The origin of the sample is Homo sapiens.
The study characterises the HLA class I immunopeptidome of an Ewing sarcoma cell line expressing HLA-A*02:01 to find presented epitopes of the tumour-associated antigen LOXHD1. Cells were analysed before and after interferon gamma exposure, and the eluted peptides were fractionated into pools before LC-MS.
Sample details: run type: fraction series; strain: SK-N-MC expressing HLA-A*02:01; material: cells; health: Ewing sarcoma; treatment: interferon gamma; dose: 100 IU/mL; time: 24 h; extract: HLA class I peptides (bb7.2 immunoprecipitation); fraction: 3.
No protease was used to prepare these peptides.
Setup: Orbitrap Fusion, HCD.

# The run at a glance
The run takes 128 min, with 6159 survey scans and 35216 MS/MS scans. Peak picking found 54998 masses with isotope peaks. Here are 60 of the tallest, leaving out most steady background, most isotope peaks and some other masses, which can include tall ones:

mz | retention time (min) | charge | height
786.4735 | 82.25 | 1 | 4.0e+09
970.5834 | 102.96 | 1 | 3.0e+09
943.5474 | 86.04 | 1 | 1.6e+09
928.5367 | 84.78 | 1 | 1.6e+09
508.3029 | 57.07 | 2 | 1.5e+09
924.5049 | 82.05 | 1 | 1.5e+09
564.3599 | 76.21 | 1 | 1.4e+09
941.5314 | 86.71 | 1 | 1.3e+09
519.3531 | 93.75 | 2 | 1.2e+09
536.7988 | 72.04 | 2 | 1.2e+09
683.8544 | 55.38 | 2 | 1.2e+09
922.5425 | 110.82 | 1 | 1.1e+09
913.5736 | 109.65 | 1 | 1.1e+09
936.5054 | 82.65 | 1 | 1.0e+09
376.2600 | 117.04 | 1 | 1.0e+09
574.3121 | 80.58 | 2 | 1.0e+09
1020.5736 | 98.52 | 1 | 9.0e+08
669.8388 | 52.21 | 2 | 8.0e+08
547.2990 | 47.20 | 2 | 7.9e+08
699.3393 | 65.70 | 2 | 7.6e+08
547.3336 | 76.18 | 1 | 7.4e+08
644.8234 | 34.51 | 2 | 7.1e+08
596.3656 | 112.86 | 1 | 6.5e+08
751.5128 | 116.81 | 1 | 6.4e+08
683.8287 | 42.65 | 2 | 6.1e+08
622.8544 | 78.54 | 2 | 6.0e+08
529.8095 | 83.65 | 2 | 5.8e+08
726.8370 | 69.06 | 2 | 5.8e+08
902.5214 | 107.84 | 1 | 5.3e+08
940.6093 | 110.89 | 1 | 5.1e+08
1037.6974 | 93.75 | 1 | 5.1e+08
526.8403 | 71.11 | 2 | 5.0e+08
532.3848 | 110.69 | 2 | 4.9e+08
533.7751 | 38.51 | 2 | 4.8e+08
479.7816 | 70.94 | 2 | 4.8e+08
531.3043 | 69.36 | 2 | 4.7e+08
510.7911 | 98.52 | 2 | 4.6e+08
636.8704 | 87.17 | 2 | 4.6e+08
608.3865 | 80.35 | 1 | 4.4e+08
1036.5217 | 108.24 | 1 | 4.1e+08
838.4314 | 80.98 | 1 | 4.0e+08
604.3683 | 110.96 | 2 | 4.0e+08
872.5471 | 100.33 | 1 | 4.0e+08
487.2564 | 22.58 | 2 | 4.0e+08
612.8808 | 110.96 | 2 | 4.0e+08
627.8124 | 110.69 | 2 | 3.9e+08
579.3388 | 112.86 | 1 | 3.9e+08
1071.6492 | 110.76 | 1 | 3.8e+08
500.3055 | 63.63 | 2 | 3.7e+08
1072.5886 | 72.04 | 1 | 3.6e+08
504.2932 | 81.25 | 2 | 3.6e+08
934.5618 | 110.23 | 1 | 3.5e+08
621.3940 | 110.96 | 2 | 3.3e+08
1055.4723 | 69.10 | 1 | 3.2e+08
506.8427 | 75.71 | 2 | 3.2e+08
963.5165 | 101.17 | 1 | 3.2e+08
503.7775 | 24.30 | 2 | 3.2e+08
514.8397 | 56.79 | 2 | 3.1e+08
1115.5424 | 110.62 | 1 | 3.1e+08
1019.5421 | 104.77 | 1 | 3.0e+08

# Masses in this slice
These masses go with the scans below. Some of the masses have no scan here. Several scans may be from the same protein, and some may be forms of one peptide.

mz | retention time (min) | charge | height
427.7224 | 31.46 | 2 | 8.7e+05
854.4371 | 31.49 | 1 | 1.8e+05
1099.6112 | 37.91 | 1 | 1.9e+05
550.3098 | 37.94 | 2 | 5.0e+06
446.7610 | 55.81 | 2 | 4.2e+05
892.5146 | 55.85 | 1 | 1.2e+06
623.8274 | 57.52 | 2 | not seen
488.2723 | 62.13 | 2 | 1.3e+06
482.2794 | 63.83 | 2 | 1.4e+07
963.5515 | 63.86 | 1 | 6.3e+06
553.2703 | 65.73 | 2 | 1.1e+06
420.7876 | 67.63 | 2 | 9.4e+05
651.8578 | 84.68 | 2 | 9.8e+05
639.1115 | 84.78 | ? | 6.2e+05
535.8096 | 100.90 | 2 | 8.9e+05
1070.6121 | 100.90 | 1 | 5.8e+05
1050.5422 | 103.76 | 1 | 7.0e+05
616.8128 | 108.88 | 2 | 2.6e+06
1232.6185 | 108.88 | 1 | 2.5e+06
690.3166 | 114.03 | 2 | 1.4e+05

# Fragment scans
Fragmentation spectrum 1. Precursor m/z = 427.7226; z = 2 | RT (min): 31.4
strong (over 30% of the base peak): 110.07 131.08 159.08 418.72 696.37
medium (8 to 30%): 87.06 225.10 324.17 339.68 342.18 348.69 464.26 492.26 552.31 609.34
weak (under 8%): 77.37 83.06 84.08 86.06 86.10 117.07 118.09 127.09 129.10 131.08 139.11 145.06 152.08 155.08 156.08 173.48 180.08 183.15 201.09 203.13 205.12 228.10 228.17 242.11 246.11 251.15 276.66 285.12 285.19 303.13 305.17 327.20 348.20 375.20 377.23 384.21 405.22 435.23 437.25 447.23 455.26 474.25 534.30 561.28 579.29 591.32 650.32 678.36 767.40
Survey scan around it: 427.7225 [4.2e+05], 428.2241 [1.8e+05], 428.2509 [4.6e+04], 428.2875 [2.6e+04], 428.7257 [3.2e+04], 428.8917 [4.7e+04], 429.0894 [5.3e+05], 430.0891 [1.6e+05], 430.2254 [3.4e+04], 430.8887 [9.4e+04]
Top hit: SASGPLHSV - confident
From: Angiomotin-like protein 1 (AMOTL1, Q8IY63)
Marked peaks:
86.10	imm. L/I
110.07	imm. H
117.07	internal SG-CO
118.09	y1+
127.09	internal GP-CO
131.08	a2+
145.06	internal SG
155.08	internal GP
159.08	b2+
205.12	y2+
225.10	internal HS
228.10	b3-H2O+
242.11	internal SGP
246.11	b3+
251.15	internal LH
276.66	y5++
285.12	b4-H2O+
303.13	b4+
305.17	y6++
324.17	y3-H2O+
339.68	y7-H2O++
342.18	y3+
348.20	internal PLH
348.69	y7++
375.20	y8-H2O++
384.21	y8++
405.22	internal GPLH
418.72	p-H2O++
435.23	internal PLHS
437.25	y4-H2O+
455.26	y4+
534.30	y5-H2O+
552.31	y5+
591.32	y6-H2O+
609.34	y6+
650.32	b7+
678.36	y7-H2O+
696.37	y7+
767.40	y8+

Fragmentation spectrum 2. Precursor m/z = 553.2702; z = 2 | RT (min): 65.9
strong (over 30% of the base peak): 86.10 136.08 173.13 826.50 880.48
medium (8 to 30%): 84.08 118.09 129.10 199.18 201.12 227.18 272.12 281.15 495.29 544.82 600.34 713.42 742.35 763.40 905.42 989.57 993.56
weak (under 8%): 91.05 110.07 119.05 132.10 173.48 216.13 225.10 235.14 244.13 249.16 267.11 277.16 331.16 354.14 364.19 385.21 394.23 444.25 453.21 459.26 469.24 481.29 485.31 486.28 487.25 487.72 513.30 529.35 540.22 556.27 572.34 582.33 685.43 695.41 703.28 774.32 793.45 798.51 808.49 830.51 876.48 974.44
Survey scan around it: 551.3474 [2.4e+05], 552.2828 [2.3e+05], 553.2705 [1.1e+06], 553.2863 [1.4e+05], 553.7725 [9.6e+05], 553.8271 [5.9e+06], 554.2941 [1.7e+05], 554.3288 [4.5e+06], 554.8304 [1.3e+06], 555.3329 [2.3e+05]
Top hit: SLYWSHEAL - confident
From: Galectin-3-binding protein (LGALS3BP, Q08380)
Marked peaks:
86.10	imm. L/I
110.07	imm. H
132.10	y1+
136.08	imm. Y
173.13	a2+
201.12	b2+
354.14	internal SHE
364.19	b3+
453.21	y7++
469.24	y4+
487.72	b8++
540.22	internal WSHE
556.27	y5+
742.35	y6+
905.42	y7+
974.44	b8+
Likely co-fragmented peptide: ILSKDGVLYV (2+, m/z 553.83): y1+ 118.09, b2+ 227.18, y2+ 281.15, y3+ 394.23, b7+ 713.42, y7+ 793.45, b8+ 826.50, y8+ 880.48, b9+ 989.57, y9+ 993.56

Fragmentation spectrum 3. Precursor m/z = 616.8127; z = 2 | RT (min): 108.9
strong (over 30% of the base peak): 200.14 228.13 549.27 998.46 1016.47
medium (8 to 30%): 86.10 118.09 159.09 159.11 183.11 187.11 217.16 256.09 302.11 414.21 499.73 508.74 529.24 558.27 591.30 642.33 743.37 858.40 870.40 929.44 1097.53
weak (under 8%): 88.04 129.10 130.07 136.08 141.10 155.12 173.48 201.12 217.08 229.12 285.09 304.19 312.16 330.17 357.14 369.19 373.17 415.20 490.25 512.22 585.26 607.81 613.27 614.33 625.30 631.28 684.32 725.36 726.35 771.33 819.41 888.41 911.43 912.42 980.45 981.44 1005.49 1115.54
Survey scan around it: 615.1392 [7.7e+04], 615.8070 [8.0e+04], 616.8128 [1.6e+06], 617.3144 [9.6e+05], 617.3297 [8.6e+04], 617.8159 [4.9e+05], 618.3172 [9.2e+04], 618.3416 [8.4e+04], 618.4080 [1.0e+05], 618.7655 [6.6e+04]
Top hit: NLWDLTDASVV - confident
From: Galectin-3-binding protein (LGALS3BP, Q08380)
Marked peaks:
86.10	imm. L/I
88.04	imm. D
118.09	y1+
159.09	imm. W
159.11	internal SV-CO
187.11	internal SV
200.14	a2+
201.12	internal DL-CO
217.08	internal TD
217.16	y2+
228.13	b2+
229.12	internal DL
302.11	internal WD
304.19	y3+
312.16	internal DLT-H2O
330.17	internal DLT
373.17	internal DASV
414.21	b3+
415.20	internal LWD
490.25	y5+
512.22	b4-NH3+
529.24	b4+
591.30	y6+
607.81	p-H2O++
614.33	a5+
625.30	b5-NH3+
642.33	b5+
725.36	b6-H2O+
726.35	b6-NH3+
743.37	b6+
819.41	y8+
858.40	b7+
911.43	b8-H2O+
912.42	b8-NH3+
929.44	b8+
998.46	b9-H2O+
1005.49	y9+
1016.47	b9+
1097.53	b10-H2O+
1115.54	b10+

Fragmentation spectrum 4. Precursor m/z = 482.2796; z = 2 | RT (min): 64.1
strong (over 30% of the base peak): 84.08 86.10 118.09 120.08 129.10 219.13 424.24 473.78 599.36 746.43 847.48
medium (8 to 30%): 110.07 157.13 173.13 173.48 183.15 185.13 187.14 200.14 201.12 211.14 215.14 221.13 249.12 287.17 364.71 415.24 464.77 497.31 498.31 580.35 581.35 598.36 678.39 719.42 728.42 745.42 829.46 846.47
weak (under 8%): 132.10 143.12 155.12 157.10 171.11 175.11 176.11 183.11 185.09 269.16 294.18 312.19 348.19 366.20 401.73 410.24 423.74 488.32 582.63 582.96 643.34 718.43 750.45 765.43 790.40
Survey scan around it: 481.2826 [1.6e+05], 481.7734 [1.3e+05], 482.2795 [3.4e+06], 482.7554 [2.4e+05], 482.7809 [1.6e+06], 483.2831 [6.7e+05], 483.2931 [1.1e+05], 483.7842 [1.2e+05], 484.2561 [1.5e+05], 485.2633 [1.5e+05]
Top hit: KASPLTFTV - confident
From: DNA polymerase alpha catalytic subunit (POLA1, P09884)
Marked peaks:
84.08	imm. K-NH3
86.10	imm. L/I
118.09	y1+
120.08	imm. F
183.11	b2-NH3+
200.14	b2+
201.12	y2-H2O+
219.13	y2+
269.16	b3-H2O+
287.17	b3+
294.18	internal PLT-H2O
312.19	internal PLT
348.19	y3-H2O+
366.20	y3+
423.74	b8++
497.31	b5+
598.36	b6+
745.42	b7+
846.47	b8+

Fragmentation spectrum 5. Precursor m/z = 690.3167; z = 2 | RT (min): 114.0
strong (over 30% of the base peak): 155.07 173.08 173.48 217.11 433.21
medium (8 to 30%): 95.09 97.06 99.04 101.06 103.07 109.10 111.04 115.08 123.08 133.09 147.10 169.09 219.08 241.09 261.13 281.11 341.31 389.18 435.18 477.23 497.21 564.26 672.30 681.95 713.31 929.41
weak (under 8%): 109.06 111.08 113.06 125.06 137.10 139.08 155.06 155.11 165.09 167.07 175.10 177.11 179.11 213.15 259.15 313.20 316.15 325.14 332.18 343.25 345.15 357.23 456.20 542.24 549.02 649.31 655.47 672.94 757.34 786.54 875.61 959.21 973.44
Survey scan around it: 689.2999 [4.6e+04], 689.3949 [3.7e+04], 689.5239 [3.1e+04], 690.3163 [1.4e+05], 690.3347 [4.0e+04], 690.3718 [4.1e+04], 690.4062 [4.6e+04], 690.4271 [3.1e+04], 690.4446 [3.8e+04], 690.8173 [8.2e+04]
Top hit: unidentified

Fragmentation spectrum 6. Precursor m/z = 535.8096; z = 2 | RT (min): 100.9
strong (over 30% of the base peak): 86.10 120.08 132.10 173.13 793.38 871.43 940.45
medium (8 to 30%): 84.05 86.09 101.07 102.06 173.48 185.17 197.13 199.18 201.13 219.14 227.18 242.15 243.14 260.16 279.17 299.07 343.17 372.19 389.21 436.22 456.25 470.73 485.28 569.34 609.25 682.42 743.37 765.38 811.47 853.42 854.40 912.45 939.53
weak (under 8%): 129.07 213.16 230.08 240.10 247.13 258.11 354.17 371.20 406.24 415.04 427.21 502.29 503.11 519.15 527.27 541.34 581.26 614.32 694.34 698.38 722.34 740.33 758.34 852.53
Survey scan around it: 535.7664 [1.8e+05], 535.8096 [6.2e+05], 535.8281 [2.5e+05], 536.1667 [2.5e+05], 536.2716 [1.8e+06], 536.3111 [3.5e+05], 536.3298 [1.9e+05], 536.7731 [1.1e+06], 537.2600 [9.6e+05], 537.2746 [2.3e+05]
Top hit: IINDLLEQL - confident
From: Laminin subunit gamma-1 (LAMC1, P11047)
Marked peaks:
84.05	imm. E-H2O
86.10	imm. L/I
101.07	imm. Q
102.06	imm. E
132.10	y1+
199.18	a2+
227.18	b2+
242.15	y2-H2O+
243.14	y2-NH3+
260.16	y2+
343.17	internal IND
371.20	y3-H2O+
389.21	y3+
456.25	b4+
502.29	y4+
541.34	a5+
569.34	b5+
682.42	b6+
811.47	b7+
939.53	b8+

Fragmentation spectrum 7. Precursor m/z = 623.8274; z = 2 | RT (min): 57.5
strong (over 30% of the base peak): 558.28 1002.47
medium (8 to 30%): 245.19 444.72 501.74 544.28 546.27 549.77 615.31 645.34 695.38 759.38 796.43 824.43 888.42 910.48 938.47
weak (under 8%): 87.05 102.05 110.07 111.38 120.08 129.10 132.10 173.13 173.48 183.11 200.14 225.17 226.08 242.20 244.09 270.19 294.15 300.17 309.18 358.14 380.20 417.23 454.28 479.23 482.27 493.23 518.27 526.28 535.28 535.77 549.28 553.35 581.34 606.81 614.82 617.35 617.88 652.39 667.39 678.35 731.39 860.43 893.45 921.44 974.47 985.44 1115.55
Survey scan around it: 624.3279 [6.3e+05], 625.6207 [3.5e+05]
Top hit: RLM[Oxidation]EVNENIL - confident
From: Protein Abitram (ABITRAM, Q9NX38)
Marked peaks:
87.05	imm. N
102.05	imm. E
132.10	y1+
226.08	internal NE-H2O
242.20	a2+
244.09	internal NE
245.19	y2+
270.19	b2+
358.14	internal NEN
380.20	b6++
417.23	b3+
444.72	b7++
482.27	b4-CH4SO+
493.23	b8-NH3++
501.74	b8++
518.27	a4+
546.27	b4+
549.28	b9-H2O++
549.77	b9-NH3++
558.28	b9++
581.34	b5-CH4SO+
614.82	p-H2O++
615.31	p-NH3++
617.35	a5+
645.34	b5+
695.38	b6-CH4SO+
731.39	a6+
759.38	b6+
824.43	b7-CH4SO+
860.43	a7+
888.42	b7+
938.47	b8-CH4SO+
974.47	a8+
985.44	b8-NH3+
1002.47	b8+
1115.55	b9+

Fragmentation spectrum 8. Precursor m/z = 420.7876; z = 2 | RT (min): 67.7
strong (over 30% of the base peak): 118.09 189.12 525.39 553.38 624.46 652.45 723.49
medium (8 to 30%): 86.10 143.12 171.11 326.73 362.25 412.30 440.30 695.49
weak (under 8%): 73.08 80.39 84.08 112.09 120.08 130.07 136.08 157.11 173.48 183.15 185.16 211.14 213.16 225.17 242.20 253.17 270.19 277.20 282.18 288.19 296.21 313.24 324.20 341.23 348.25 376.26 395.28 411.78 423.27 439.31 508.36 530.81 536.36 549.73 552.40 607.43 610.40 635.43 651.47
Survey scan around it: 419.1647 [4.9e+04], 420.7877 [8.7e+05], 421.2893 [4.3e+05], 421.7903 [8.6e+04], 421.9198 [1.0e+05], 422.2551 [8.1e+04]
Top hit: RLAVIVAV - tentative; or RLAVLVAV - tentative
Mass alone cannot separate the I and L versions.
From: Sodium-coupled neutral amino acid symporter 1 (SLC38A1, Q9H2H9) (or a close relative)
Marked peaks, assuming the first:
86.10	imm. L/I
112.09	imm. R-NH3
118.09	y1+
171.11	y2-H2O+
185.16	internal VI-CO
189.12	y2+
213.16	internal VI
242.20	a2+
253.17	b2-NH3+
270.19	b2+
277.20	b5++
288.19	y3+
313.24	a3+
324.20	b3-NH3+
326.73	b6++
341.23	b3+
362.25	b7++
411.78	p-H2O++
412.30	a4+
423.27	b4-NH3+
440.30	b4+
525.39	a5+
536.36	b5-NH3+
553.38	b5+
624.46	a6+
635.43	b6-NH3+
652.45	b6+
695.49	a7+
723.49	b7+

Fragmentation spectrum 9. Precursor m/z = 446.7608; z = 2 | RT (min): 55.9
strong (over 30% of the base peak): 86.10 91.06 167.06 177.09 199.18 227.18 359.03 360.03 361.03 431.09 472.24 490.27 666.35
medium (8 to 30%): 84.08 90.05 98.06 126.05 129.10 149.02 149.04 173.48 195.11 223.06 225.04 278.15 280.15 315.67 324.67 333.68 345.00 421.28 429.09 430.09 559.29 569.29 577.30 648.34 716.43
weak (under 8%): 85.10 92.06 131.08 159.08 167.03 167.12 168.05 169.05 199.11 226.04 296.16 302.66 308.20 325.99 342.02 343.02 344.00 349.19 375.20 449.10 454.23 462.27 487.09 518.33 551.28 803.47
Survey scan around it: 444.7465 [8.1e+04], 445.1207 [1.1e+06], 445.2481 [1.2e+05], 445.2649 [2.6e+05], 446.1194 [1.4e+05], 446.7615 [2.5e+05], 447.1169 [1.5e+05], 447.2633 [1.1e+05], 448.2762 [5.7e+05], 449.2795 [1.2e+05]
Top hit: LLPPPPTSA - confident
From: Angiomotin-like protein 1 (AMOTL1, Q8IY63)
Marked peaks:
86.10	imm. L/I
90.05	y1+
159.08	y2-H2O+
177.09	y2+
199.18	a2+
227.18	b2+
278.15	internal PPT-H2O
296.16	internal PPT
308.20	internal LPP
421.28	b4+
454.23	y5-H2O+
472.24	y5+
490.27	internal PPPPT
518.33	b5+
551.28	y6-H2O+
569.29	y6+
577.30	internal PPPPTS
648.34	y7-H2O+
666.35	y7+
716.43	b7+
803.47	b8+

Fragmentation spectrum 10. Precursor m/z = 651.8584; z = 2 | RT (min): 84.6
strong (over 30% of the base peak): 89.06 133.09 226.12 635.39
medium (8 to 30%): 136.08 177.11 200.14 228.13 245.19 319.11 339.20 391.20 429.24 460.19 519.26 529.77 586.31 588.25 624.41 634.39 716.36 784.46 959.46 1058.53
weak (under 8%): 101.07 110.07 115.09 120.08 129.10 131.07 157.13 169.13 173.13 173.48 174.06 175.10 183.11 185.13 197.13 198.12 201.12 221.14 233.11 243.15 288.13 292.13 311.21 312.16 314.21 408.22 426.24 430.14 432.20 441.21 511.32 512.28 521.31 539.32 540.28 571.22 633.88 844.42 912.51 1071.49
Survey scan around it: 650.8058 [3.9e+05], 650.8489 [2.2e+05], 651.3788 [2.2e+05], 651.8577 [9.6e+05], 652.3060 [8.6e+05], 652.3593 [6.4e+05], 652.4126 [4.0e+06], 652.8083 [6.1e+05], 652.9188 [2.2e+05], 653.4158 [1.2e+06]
Top hit: NLYQPTGGQVLL - fairly confident
From: Antigen peptide transporter 2 (TAP2, Q03519)
Marked peaks:
101.07	imm. Q
136.08	imm. Y
200.14	a2+
228.13	b2+
245.19	y2+
391.20	b3+
519.26	b4+
784.46	y8+
912.51	y9+
959.46	b9+
1058.53	b10+

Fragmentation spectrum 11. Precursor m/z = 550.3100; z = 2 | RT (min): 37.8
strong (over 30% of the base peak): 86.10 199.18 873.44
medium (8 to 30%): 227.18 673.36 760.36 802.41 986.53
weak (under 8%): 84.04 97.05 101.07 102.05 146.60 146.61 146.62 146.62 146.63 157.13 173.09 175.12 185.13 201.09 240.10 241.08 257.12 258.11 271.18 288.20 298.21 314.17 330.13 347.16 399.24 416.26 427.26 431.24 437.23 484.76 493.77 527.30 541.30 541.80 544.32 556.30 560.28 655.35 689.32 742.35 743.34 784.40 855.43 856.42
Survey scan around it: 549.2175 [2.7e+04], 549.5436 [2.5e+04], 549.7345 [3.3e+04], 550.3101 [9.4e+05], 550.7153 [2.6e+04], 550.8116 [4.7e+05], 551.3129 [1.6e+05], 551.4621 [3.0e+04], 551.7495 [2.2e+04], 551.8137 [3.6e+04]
Top hit: IIAEEQQRI - confident
From: Dihydropyrimidinase-related protein 2 (DPYSL2, Q16555)
Marked peaks:
84.04	imm. E-H2O
86.10	imm. L/I
101.07	imm. Q
102.05	imm. E
157.13	internal IA-CO
173.09	internal AE-CO
185.13	internal IA
199.18	a2+
201.09	internal AE
227.18	b2+
240.10	internal EQ-H2O
257.12	internal QQ
258.11	internal EQ
271.18	y2-NH3+
288.20	y2+
298.21	b3+
314.17	internal IAE
330.13	internal AEE
399.24	y3-NH3+
416.26	y3+
427.26	b4+
437.23	y7++
484.76	b8++
493.77	y8++
527.30	y4-NH3+
541.30	p-H2O++
541.80	p-NH3++
544.32	y4+
556.30	b5+
655.35	y5-H2O+
673.36	y5+
784.40	y6-H2O+
802.41	y6+
855.43	y7-H2O+
856.42	y7-NH3+
873.44	y7+
986.53	y8+

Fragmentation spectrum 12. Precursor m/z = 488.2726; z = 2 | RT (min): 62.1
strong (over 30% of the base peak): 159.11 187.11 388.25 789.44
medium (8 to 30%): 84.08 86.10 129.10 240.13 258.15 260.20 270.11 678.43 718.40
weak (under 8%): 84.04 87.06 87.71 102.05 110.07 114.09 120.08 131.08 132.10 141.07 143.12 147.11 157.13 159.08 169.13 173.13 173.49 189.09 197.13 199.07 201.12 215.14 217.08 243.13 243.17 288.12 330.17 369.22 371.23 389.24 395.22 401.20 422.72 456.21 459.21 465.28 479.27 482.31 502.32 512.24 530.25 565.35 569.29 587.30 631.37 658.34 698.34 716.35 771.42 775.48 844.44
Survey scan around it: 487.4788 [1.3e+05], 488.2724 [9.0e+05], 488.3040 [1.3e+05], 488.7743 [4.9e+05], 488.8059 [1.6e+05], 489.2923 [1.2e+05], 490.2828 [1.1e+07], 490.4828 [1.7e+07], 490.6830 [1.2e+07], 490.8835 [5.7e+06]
Top hit: SVASELEKI - confident
From: Uncharacterized protein C5orf34 (C5orf34, Q96MH7)
Marked peaks:
84.04	imm. E-H2O
84.08	imm. K-NH3
86.10	imm. L/I
102.05	imm. E
114.09	y1-H2O+
131.08	internal AS-CO
132.10	y1+
141.07	internal AS-H2O
159.08	internal AS
159.11	a2+
187.11	b2+
189.09	internal SE-CO
199.07	internal SE-H2O
215.14	internal EL-CO
217.08	internal SE
240.13	b3-H2O+
243.13	internal EL
243.17	y2-NH3+
258.15	b3+
260.20	y2+
270.11	internal ASE-H2O
288.12	internal ASE
330.17	internal SEL
371.23	y3-H2O+
389.24	y3+
395.22	y7++
401.20	internal ASEL
422.72	b8++
456.21	b5-H2O+
459.21	internal SELE
479.27	p-H2O++
502.32	y4+
569.29	b6-H2O+
587.30	b6+
631.37	y5+
698.34	b7-H2O+
716.35	b7+
718.40	y6+
771.42	y7-H2O+
789.44	y7+
844.44	b8+

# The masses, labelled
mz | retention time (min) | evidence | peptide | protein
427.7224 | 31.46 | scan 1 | SASGPLHSV | AMOTL1
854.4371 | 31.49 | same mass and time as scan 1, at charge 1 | SASGPLHSV | AMOTL1
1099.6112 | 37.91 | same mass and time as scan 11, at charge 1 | IIAEEQQRI | DPYSL2
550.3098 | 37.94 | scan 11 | IIAEEQQRI | DPYSL2
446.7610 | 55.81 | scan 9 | LLPPPPTSA | AMOTL1
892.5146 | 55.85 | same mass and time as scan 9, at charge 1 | LLPPPPTSA | AMOTL1
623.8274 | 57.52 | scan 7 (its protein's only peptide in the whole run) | RLM[Oxidation]EVNENIL | ABITRAM (rests on one peptide)
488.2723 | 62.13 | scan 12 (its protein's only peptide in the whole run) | SVASELEKI | C5orf34 (rests on one peptide)
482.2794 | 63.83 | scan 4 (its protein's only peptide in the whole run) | KASPLTFTV | POLA1 (rests on one peptide)
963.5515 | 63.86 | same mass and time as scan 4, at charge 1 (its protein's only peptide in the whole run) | KASPLTFTV | POLA1 (rests on one peptide)
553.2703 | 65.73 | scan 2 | SLYWSHEAL | LGALS3BP
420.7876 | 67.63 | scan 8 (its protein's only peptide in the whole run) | RLAVIVAV (I or L uncertain) | SLC38A1 (or a close relative) (rests on one peptide)
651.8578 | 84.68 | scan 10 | NLYQPTGGQVLL | TAP2
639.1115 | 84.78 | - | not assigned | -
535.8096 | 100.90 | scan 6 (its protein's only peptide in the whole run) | IINDLLEQL | LAMC1 (rests on one peptide)
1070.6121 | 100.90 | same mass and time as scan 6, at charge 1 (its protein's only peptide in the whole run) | IINDLLEQL | LAMC1 (rests on one peptide)
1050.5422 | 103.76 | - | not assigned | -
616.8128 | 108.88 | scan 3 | NLWDLTDASVV | LGALS3BP
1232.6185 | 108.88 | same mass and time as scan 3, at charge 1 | NLWDLTDASVV | LGALS3BP
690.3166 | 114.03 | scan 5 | not assigned | -

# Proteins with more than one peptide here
- Scans 1 and 9: 2 peptides of Angiomotin-like protein 1 (AMOTL1, Q8IY63). These scans cover residues 397-405 and 845-853 of its 956 residues.
- Scans 2 and 3: 2 peptides of Galectin-3-binding protein (LGALS3BP, Q08380). These scans cover residues 51-61 and 364-372 of its 585 residues.